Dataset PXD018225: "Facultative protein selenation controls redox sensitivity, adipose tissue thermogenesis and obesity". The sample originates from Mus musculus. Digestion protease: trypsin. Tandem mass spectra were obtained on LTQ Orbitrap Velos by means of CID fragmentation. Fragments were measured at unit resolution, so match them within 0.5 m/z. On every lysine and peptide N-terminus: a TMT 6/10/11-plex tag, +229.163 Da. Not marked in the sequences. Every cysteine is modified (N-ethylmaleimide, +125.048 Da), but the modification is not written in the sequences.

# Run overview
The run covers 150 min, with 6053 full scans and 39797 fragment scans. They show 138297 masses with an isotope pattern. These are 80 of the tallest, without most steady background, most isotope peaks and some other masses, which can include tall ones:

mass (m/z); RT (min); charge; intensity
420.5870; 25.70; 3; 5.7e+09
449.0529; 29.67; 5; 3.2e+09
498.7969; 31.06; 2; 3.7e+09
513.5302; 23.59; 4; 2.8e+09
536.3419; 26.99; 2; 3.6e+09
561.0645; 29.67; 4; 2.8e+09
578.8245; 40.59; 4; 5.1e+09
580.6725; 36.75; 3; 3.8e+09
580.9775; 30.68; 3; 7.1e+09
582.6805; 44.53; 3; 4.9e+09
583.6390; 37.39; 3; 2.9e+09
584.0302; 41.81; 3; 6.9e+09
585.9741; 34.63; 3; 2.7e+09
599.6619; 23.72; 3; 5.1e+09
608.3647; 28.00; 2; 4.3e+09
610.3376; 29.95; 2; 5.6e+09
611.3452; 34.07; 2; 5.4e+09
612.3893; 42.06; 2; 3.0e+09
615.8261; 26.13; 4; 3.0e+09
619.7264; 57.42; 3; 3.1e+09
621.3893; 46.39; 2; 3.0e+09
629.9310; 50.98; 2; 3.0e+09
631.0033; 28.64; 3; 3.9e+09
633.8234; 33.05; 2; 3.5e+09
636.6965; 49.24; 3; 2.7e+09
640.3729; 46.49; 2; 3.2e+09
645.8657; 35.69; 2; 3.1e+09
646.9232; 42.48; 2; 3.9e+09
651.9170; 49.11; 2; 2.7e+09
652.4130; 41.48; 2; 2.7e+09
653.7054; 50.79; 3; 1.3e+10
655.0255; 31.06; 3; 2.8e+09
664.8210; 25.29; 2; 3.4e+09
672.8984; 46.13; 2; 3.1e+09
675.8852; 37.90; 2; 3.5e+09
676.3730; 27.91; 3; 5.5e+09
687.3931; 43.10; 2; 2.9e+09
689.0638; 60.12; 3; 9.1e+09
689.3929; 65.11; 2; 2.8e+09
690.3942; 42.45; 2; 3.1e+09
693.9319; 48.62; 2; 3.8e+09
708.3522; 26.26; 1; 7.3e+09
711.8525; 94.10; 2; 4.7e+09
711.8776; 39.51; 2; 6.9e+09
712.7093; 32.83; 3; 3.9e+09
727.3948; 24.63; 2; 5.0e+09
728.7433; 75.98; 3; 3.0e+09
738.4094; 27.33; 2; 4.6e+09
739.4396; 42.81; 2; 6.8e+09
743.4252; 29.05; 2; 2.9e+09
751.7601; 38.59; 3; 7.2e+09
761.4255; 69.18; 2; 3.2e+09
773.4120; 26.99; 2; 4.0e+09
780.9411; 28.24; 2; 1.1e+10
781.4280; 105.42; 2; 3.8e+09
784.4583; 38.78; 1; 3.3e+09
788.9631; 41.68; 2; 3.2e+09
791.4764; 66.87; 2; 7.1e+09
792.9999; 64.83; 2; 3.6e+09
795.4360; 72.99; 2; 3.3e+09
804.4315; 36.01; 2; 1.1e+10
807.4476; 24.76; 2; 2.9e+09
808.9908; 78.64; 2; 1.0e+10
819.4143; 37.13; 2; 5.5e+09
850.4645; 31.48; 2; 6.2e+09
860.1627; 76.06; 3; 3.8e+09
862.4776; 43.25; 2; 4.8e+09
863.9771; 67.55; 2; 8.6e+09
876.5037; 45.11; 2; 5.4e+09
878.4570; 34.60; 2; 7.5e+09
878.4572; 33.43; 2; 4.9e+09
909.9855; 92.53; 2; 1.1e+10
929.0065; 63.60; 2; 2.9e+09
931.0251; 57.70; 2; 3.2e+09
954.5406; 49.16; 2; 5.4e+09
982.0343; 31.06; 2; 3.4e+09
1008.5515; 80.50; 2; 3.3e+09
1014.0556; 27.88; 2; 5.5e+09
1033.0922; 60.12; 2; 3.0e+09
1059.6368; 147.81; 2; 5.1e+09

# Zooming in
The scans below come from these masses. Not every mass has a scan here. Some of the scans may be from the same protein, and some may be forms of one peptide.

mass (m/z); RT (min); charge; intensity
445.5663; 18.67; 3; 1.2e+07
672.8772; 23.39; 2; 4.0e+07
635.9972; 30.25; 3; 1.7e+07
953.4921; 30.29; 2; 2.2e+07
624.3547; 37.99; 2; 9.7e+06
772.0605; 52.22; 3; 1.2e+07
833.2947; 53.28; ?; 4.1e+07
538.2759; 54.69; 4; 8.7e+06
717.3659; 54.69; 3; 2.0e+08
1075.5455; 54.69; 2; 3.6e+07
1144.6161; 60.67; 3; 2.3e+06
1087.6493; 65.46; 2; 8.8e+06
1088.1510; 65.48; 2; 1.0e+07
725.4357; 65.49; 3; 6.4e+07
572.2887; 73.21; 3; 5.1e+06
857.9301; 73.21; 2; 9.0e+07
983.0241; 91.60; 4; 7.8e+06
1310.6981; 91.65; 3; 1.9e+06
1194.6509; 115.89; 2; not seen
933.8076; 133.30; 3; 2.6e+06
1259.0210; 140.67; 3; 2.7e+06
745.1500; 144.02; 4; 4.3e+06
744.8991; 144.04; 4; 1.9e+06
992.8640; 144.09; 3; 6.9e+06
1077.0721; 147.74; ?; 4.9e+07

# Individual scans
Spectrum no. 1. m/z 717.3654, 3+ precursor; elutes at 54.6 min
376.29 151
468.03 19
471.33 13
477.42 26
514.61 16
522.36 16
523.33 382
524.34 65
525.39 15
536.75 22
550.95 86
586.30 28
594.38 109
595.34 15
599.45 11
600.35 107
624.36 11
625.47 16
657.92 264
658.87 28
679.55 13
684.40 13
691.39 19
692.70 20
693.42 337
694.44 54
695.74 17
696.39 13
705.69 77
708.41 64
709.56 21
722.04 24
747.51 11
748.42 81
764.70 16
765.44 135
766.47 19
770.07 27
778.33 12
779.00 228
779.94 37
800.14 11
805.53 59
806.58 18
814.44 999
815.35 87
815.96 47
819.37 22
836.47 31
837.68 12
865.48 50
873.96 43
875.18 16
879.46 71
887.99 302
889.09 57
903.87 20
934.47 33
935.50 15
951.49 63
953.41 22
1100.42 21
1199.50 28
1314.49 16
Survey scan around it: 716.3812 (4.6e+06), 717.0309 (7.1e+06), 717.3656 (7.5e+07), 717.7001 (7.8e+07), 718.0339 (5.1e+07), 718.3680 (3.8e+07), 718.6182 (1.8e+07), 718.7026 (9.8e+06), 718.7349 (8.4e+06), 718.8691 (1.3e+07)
Putative IDs:
#1 HDAATCFVDAGNAFK (near certain)
Peak labels: 376.29 y1; 523.33 y2; 594.38 y3; 708.41 y4; 765.44 y5; 836.47 y6; 951.49 y7; 953.41 b6; 477.42 b6^2+; 1100.42 b7; 550.95 b7^2+; 1199.50 b8; 600.35 b8^2+; 657.92 b9^2+; 693.42 b10^2+; 722.04 b11^2+; 779.00 b12^2+; 814.44 b13^2+; 887.99 b14^2+; 748.42 y5-17; 819.37 y6-17; 934.47 y7-17; 805.53 b13-18^2+; 524.34 y2 13C; 595.34 y3 13C; 709.56 y4 13C; 766.47 y5 13C; 935.50 y7-17 13C

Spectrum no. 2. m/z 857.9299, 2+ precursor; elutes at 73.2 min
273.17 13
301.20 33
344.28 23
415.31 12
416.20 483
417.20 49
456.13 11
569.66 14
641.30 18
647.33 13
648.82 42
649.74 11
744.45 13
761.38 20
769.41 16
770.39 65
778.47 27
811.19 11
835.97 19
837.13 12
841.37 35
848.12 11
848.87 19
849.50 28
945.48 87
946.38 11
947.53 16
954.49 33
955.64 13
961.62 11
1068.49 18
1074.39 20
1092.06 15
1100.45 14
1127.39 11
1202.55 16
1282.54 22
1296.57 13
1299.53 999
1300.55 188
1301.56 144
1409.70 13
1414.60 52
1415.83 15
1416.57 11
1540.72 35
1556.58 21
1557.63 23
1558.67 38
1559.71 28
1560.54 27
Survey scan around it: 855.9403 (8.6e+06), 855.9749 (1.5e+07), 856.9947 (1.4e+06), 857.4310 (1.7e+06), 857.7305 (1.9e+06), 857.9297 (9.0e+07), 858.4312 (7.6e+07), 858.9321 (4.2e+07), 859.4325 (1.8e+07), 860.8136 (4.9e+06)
Putative IDs:
#1 ADPQEAINCLMR (near certain)
Peak labels: 647.33 y4; 945.48 y7; 1074.39 y8; 1299.53 y10; 1414.60 y11; 301.20 b1; 416.20 b2; 770.39 b5; 841.37 b6; 954.49 b7; 1068.49 b8; 1296.57 b9; 1409.70 b10; 1540.72 b11; 1282.54 y10-17; 417.20 b2 13C; 946.38 y7 13C; 955.64 b7 13C; 1300.55 y10 13C

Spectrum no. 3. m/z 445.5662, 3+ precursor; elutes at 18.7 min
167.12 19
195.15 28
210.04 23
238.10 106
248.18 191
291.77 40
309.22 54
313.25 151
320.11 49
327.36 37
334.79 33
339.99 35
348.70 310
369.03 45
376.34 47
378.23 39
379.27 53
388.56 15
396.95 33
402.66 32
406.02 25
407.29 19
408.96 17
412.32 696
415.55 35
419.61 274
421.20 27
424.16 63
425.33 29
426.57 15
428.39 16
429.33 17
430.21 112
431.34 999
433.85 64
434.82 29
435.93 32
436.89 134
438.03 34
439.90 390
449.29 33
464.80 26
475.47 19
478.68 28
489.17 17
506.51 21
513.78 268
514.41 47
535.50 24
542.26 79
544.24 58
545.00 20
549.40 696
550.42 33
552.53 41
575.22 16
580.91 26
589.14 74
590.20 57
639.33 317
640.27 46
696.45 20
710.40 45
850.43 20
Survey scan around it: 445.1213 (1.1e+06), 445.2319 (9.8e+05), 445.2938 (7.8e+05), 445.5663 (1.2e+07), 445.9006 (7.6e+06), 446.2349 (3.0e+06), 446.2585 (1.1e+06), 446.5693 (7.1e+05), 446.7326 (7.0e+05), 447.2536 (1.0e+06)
Putative IDs: unassigned

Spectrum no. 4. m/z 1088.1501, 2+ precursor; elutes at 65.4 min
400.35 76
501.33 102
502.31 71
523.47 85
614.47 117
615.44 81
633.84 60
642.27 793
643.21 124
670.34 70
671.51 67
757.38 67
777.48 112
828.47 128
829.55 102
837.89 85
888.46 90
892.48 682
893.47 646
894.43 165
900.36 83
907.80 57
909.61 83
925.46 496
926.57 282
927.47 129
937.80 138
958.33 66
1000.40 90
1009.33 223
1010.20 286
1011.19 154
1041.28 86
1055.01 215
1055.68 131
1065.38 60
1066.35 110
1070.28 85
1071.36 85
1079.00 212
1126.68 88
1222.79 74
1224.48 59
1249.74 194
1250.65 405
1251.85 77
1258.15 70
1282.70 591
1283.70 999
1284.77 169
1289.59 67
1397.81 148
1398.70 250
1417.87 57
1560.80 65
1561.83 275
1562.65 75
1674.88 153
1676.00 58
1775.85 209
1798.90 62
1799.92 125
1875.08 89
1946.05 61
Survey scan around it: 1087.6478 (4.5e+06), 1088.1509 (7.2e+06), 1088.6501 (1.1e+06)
Putative IDs:
#1 AVTLYDKPASFFK picked at isotope +1 (near certain)
Peak labels: 523.47 y2; 670.34 y3; 757.38 y4; 828.47 y5; 925.46 y6; 1282.70 y7; 642.27 y7^2+; 1397.81 y8; 1560.80 y9; 888.46 y11^2+; 937.80 y12^2+; 400.35 b2; 501.33 b3; 614.47 b4; 777.48 b5; 892.48 b6; 1249.74 b7; 1417.87 b9; 1798.90 b12; 926.57 y6 13C

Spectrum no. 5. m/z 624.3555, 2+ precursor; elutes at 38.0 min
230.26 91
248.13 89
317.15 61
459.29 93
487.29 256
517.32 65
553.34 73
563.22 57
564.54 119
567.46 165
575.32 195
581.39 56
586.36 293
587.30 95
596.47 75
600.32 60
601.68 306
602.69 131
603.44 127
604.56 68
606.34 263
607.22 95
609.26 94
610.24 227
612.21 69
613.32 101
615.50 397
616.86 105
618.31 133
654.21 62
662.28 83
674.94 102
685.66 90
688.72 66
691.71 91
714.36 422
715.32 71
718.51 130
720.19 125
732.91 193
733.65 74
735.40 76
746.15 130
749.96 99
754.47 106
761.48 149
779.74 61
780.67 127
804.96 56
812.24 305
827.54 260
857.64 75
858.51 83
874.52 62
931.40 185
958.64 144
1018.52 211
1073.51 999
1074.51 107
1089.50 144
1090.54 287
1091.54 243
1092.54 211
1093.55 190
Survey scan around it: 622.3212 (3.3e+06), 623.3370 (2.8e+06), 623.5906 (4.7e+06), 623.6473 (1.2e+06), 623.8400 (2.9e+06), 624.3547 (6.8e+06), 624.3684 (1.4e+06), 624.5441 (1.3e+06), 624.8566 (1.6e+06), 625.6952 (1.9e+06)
Putative IDs:
#1 SGLVQLMDR (near certain)
Peak labels: 662.28 y5; 761.48 y6; 874.52 y7; 931.40 y8; 317.15 b1; 487.29 b3; 586.36 b4; 714.36 b5; 827.54 b6; 958.64 b7; 1073.51 b8; 517.32 y4-17; 459.29 a3; 615.50 precursor-18^2+; 587.30 b4 13C; 715.32 b5 13C; 1074.51 b8 13C

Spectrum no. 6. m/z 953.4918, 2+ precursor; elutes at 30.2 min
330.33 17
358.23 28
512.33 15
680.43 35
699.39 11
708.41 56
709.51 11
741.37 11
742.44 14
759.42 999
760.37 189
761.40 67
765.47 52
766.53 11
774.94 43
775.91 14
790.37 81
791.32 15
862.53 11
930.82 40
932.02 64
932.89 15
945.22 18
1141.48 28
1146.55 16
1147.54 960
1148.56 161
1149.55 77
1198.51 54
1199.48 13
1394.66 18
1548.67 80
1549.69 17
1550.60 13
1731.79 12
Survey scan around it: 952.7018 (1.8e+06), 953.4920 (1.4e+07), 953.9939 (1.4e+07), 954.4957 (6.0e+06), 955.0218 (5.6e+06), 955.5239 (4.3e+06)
Putative IDs:
#1 GAPGPVGPP[Oxidation]GDPGLMGER (very likely)
Peak labels: 759.42 y7; 1141.48 y11; 1198.51 y12; 1548.67 y16; 774.94 y16^2+; 358.23 b2; 512.33 b4; 708.41 b6; 765.47 b7; 862.53 b8; 1147.54 b11; 741.37 y7-18; 680.43 a6; 709.51 b6 13C; 760.37 y7 13C; 766.53 b7 13C; 1148.56 b11 13C; 1199.48 y12 13C; 1549.69 y16 13C

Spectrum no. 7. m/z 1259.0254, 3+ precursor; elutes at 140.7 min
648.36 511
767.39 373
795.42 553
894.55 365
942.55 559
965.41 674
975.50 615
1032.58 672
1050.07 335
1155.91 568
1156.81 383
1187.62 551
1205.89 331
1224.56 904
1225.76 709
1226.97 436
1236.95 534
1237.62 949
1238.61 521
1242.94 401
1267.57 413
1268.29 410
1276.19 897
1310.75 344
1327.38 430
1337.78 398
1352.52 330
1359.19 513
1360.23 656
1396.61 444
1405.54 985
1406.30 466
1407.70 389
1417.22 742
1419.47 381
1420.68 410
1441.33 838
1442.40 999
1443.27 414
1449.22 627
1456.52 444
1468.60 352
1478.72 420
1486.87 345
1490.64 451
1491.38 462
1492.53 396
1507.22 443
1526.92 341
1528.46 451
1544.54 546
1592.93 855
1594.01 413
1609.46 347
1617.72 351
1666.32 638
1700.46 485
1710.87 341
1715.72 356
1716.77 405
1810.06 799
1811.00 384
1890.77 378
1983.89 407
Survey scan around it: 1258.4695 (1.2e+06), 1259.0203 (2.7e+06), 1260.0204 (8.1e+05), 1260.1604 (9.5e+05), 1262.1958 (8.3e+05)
Putative IDs:
#1 DVFGFVAGSDQLNVISCQGLSQGRPGISLVK (very likely)
Peak labels: 942.55 y7; 1276.19 y21^2+; 1441.33 y25^2+; 1490.64 y26^2+; 1592.93 y28^2+; 1666.32 y29^2+; 648.36 b4; 795.42 b5; 894.55 b6; 965.41 b7; 1224.56 b10; 1310.75 b22^2+; 1417.22 b24^2+; 1700.46 b30^2+; 1155.91 y19^2+ or y9

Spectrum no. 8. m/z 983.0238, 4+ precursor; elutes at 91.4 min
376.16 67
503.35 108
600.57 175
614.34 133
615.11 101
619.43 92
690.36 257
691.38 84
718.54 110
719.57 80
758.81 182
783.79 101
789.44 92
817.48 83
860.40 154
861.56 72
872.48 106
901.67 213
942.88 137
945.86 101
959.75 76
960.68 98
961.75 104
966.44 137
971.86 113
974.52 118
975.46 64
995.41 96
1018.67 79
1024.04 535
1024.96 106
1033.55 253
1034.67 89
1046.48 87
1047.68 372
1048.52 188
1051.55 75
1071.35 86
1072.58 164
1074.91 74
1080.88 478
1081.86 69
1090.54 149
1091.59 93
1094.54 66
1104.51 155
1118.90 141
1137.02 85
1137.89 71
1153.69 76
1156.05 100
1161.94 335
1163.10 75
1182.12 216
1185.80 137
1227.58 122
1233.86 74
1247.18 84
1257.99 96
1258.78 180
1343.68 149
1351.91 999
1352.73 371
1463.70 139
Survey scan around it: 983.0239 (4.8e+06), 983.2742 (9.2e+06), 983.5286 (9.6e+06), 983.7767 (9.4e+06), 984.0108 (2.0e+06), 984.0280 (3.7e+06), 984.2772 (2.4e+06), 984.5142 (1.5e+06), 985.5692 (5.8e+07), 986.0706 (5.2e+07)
Putative IDs:
#1 YLIVVTDGHPLEGYKEPCGGLEDAVNEAK (near certain)
Peak labels: 376.16 y1; 690.36 y4; 789.44 y5; 860.40 y6; 1104.51 y8; 1153.69 y16^2+; 1182.12 y17^2+; 1351.91 y20^2+; 901.67 y20^3+; 966.44 y22^3+; 619.43 b3; 718.54 b4; 817.48 b5; 1033.55 b7; 1090.54 b8; 1227.58 b9; 614.34 b9^2+; 1137.02 b16^2+; 1185.80 b17^2+; 1024.04 b23^3+; 1047.68 b24^3+; 1080.88 b25^3+; 1161.94 b27^3+; 1072.58 b15^2+ or b8-18; 691.38 y4 13C; 861.56 y6 13C; 1034.67 b7 13C; 1091.59 b8 13C

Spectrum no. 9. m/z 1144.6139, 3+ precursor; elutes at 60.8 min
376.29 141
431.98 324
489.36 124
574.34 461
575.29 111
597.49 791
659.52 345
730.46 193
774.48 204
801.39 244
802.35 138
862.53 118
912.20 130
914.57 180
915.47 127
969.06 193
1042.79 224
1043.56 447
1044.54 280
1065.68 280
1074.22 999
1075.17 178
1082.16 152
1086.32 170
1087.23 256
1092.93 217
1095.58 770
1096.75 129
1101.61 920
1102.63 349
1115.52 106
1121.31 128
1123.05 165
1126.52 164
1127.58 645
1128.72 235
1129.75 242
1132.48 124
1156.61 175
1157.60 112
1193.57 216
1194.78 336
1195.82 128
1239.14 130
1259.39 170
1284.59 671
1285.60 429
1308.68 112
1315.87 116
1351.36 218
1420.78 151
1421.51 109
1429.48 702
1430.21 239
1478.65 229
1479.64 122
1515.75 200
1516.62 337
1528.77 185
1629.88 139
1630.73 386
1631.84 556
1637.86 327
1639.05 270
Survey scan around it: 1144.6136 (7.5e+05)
Putative IDs:
#1 TQDGVALEIQPLNSQEGLDSEDKEK picked at isotope +1 (very likely)
Peak labels: 376.29 y1; 862.53 y3; 431.98 y3^2+; 489.36 y4^2+; 1193.57 y6; 597.49 y6^2+; 1308.68 y7; 1478.65 y9; 912.20 y12^2+; 969.06 y13^2+; 1074.22 y15^2+; 1194.78 y17^2+; 1259.39 y18^2+; 1315.87 y19^2+; 1351.36 y20^2+; 1429.48 y22^2+; 574.34 b3; 730.46 b5; 801.39 b6; 914.57 b7; 1043.56 b8; 1156.61 b9; 1284.59 b10; 1528.77 b24^2+; 575.29 b3 13C; 802.35 b6 13C; 915.47 b7 13C; 1044.54 b8 13C; 1157.60 b9 13C; 1285.60 b10 13C; 1479.64 y9 13C

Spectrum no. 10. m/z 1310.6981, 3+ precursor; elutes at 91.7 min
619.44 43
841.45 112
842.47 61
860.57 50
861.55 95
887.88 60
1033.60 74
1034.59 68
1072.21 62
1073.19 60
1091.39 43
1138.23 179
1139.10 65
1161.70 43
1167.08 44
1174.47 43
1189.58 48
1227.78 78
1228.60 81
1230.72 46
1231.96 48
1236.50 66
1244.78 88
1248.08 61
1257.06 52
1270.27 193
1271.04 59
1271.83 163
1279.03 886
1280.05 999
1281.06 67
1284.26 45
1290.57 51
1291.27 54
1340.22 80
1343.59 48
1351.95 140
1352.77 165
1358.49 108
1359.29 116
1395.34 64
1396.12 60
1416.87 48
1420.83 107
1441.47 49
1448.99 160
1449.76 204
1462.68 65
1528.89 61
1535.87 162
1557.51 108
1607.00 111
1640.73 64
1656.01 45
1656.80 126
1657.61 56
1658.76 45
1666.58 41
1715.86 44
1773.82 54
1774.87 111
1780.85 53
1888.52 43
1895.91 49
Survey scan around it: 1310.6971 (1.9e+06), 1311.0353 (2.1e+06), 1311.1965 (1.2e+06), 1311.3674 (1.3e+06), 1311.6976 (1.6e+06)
Putative IDs:
#1 YLIVVTDGHPLEGYKEPCGGLEDAVNEAK picked at isotope +1 (toss-up)
Peak labels: 860.57 y6; 1656.80 y13; 1072.21 y15^2+; 1351.95 y20^2+; 1448.99 y22^2+; 1656.01 y26^2+; 619.44 b3; 1033.60 b7; 1227.78 b9; 1657.61 y13 13C

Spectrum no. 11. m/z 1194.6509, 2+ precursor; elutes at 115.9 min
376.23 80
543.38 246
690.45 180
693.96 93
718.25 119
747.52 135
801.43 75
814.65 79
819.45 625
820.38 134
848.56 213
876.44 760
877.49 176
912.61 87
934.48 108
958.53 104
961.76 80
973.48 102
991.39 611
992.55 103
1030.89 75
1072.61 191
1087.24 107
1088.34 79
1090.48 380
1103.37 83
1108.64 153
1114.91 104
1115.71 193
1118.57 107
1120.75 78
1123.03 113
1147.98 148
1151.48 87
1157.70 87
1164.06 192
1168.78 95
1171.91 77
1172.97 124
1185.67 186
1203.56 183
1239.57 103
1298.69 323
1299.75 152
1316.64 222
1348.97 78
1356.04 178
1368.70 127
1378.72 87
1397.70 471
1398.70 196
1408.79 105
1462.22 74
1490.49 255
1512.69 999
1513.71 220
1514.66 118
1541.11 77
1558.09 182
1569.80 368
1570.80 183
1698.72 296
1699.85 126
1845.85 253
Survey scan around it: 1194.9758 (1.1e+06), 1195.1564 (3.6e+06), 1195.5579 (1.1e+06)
Putative IDs:
#1 ALEFGEPVLLVGDTGCGK (near certain)
Peak labels: 376.23 y1; 718.25 y4; 819.45 y5; 934.48 y6; 991.39 y7; 1090.48 y8; 1203.56 y9; 1316.64 y10; 1512.69 y12; 1698.72 y14; 1845.85 y15; 543.38 b3; 690.45 b4; 747.52 b5; 876.44 b6; 973.48 b7; 1072.61 b8; 1298.69 b10; 1397.70 b11; 1569.80 b13; 801.43 y5-18; 820.38 y5 13C; 877.49 b6 13C; 992.55 y7 13C; 1299.75 b10 13C; 1398.70 b11 13C; 1513.71 y12 13C; 1570.80 b13 13C; 1699.85 y14 13C

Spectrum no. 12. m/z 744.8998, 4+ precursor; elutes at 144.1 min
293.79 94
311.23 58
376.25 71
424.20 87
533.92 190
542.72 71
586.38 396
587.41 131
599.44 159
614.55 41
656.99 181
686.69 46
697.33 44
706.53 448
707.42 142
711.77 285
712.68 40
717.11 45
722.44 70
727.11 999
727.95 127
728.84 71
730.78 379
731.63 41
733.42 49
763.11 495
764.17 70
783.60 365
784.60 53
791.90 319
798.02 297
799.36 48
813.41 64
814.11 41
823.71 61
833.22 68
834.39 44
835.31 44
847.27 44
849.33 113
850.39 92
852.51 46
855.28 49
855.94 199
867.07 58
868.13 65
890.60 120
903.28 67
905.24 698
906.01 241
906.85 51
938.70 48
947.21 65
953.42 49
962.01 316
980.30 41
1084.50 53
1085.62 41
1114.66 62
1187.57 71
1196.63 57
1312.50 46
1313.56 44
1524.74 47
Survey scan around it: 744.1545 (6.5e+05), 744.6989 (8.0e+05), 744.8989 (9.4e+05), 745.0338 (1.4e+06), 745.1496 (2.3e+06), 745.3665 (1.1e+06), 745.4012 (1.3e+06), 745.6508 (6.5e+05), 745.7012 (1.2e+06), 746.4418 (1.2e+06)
Putative IDs:
#1 FLTDQSYIDVLPEFQDSYPIK (very likely)
Peak labels: 376.25 y1; 586.38 y3; 293.79 y3^2+; 727.11 y10^2+; 783.60 y11^2+; 833.22 y12^2+; 890.60 y13^2+; 947.21 y14^2+; 1084.50 b7; 599.44 b8^2+; 1312.50 b9; 656.99 b9^2+; 1524.74 b11; 763.11 b11^2+; 1114.66 b17^2+; 697.33 b10-18^2+; 867.07 b13-18^2+; 706.53 b10^2+ or b4; 587.41 y3 13C; 1085.62 b7 13C; 1313.56 b9 13C

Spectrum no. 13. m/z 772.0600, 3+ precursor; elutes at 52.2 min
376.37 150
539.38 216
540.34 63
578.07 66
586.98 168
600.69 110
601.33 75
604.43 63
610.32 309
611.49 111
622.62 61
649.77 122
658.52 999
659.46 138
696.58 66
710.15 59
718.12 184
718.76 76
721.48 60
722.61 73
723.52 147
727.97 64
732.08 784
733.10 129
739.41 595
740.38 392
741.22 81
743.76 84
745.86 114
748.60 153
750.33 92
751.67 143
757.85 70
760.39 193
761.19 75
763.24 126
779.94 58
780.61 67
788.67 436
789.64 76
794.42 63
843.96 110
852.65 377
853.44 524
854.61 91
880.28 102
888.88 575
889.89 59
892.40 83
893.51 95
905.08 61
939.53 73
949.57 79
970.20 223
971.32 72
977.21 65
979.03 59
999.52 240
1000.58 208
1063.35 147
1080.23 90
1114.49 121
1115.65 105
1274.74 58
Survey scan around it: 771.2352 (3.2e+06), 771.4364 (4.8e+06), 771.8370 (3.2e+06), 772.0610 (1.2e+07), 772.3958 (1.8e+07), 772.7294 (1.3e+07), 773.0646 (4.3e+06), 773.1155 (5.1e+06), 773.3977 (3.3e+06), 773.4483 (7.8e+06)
Putative IDs:
#1 CTYAVGNHDFIEAYK (near certain)
Peak labels: 376.37 y1; 539.38 y2; 610.32 y3; 739.41 y4; 852.65 y5; 999.52 y6; 1114.49 y7; 892.40 b5; 949.57 b6; 1063.35 b7; 600.69 b8^2+; 658.52 b9^2+; 732.08 b10^2+; 788.67 b11^2+; 888.88 b13^2+; 970.20 b14^2+; 721.48 y4-18; 843.96 b12-18^2+; 540.34 y2 13C; 611.49 y3 13C; 1115.65 y7 13C

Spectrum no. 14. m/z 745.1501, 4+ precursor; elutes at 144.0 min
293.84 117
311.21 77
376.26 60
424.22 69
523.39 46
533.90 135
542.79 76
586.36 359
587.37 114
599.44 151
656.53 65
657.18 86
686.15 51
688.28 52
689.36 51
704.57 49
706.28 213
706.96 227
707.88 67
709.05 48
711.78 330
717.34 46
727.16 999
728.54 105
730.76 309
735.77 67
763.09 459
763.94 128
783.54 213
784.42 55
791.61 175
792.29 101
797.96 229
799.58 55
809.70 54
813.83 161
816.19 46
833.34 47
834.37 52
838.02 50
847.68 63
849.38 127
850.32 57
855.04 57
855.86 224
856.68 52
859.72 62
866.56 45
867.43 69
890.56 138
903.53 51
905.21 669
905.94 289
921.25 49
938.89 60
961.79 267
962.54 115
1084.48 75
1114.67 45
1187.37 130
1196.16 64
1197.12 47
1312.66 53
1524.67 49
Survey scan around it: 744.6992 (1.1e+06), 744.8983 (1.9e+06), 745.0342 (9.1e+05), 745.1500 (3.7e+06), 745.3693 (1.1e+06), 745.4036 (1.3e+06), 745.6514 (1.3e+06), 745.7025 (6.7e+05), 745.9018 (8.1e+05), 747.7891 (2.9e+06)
Putative IDs:
#1 FLTDQSYIDVLPEFQDSYPIK picked at isotope +1 (near certain)
Peak labels: 376.26 y1; 586.36 y3; 293.84 y3^2+; 727.16 y10^2+; 783.54 y11^2+; 890.56 y13^2+; 834.37 b5; 1084.48 b7; 599.44 b8^2+; 1312.66 b9; 657.18 b9^2+; 1524.67 b11; 763.09 b11^2+; 1114.67 b17^2+; 1196.16 b18^2+; 903.53 b6-18; 1187.37 b18-18^2+; 706.28 b4 or b10^2+; 587.37 y3 13C

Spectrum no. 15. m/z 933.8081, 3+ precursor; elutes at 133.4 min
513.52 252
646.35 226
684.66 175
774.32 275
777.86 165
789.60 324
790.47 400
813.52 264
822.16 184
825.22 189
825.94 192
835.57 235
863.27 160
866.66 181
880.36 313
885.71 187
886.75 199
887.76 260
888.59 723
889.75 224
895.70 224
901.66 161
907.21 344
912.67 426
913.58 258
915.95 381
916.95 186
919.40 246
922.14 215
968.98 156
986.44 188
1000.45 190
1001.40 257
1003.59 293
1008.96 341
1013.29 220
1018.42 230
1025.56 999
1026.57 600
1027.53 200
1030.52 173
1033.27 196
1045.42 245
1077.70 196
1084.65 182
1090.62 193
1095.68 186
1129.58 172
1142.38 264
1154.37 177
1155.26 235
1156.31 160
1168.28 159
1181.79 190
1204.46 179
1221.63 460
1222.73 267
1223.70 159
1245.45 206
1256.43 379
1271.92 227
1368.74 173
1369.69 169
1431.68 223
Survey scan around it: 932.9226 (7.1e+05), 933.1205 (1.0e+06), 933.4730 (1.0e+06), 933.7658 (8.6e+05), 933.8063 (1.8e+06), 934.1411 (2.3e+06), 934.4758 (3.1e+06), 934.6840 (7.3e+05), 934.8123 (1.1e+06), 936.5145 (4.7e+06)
Putative IDs:
#1 ALAIGEQLPVFGECGWQEDINR (very likely)
Peak labels: 646.35 y5; 774.32 y6; 1245.45 y9; 1431.68 y11; 789.60 y12^2+; 887.76 y14^2+; 1008.96 y16^2+; 912.67 b7; 1025.56 b8; 1221.63 b10; 1368.74 b11; 777.86 b13^2+; 1077.70 b17^2+; 1142.38 b18^2+; 1256.43 b20^2+; 913.58 b7 13C; 1026.57 b8 13C; 1222.73 b10 13C; 1369.69 b11 13C

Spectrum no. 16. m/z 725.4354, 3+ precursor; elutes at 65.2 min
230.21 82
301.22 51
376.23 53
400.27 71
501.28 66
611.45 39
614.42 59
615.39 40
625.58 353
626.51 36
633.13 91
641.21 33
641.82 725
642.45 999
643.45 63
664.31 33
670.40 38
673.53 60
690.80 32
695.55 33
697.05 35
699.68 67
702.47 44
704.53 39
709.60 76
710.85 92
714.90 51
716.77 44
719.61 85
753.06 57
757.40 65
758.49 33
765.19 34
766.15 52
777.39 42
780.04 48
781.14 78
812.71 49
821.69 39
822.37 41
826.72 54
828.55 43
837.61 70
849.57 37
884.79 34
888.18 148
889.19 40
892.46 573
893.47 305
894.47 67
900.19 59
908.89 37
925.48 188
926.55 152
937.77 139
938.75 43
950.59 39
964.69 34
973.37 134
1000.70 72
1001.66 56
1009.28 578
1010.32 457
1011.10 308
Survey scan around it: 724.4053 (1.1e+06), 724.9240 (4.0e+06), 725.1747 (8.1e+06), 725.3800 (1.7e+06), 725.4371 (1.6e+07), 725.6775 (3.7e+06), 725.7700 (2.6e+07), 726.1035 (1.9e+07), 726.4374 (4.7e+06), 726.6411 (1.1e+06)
Putative IDs:
#1 AVTLYDKPASFFK (near certain)
Peak labels: 376.23 y1; 670.40 y3; 757.40 y4; 925.48 y6; 641.82 y7^2+; 781.14 y9^2+; 837.61 y10^2+; 888.18 y11^2+; 937.77 y12^2+; 301.22 b1; 400.27 b2; 501.28 b3; 614.42 b4; 777.39 b5; 892.46 b6; 753.06 b10^2+; 633.13 y7-18^2+; 625.58 b7^2+ or y12^3+; 719.61 precursor-18^3+; 758.49 y4 13C; 893.47 b6 13C

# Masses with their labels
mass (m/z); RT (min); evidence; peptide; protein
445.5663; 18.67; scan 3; not assigned; -
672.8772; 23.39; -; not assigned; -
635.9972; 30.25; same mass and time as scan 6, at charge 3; GAPGPVGPP[Oxidation]GDPGLMGER; Col6a1
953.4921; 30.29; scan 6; GAPGPVGPP[Oxidation]GDPGLMGER; Col6a1
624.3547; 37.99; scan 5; SGLVQLMDR; Hectd4
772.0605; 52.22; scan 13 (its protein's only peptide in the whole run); CTYAVGNHDFIEAYK; Pcid2 (rests on one peptide)
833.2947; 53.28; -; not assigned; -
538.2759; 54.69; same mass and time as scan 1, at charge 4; HDAATCFVDAGNAFK; Napa
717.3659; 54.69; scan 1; HDAATCFVDAGNAFK; Napa
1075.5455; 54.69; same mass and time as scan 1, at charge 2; HDAATCFVDAGNAFK; Napa
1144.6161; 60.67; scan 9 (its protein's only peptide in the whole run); TQDGVALEIQPLNSQEGLDSEDKEK picked at isotope +1; Atp2b4 (rests on one peptide)
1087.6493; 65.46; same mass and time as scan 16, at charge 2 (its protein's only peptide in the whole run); AVTLYDKPASFFK; Alg1 (rests on one peptide)
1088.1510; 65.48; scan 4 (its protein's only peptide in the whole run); AVTLYDKPASFFK picked at isotope +1; Alg1 (rests on one peptide)
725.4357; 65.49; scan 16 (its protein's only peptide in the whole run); AVTLYDKPASFFK; Alg1 (rests on one peptide)
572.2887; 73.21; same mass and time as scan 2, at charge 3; ADPQEAINCLMR; Napa
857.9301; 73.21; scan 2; ADPQEAINCLMR; Napa
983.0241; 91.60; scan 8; YLIVVTDGHPLEGYKEPCGGLEDAVNEAK; Col6a1
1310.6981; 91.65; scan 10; YLIVVTDGHPLEGYKEPCGGLEDAVNEAK picked at isotope +1 (only a guess); Col6a1, if the peptide is right
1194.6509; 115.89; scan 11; ALEFGEPVLLVGDTGCGK; Mdn1
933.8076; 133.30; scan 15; ALAIGEQLPVFGECGWQEDINR; Mdn1
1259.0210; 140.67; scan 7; DVFGFVAGSDQLNVISCQGLSQGRPGISLVK; Col6a1
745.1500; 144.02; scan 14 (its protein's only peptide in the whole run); FLTDQSYIDVLPEFQDSYPIK picked at isotope +1; Met (rests on one peptide)
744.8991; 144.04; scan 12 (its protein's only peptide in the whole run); FLTDQSYIDVLPEFQDSYPIK; Met (rests on one peptide)
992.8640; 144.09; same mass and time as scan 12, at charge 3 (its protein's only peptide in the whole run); FLTDQSYIDVLPEFQDSYPIK; Met (rests on one peptide)
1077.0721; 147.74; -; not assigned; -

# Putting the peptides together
- Scans 1 and 2: 2 peptides of Alpha-soluble NSF attachment protein (Napa, Q9DB05). These scans cover residues 79-93 and 95-106 of its 295 residues.
- Scans 6, 7 and 8: 3 peptides of Collagen alpha-1(VI) chain (Col6a1, Q04857). These scans cover residues 151-179, 490-507 and 757-787 of its 1025 residues. Scan 10 may belong here too.
- Scans 11 and 15: 2 peptides of Midasin (Mdn1, A2ANY6). These scans cover residues 1375-1392 and 2821-2842 of its 5589 residues.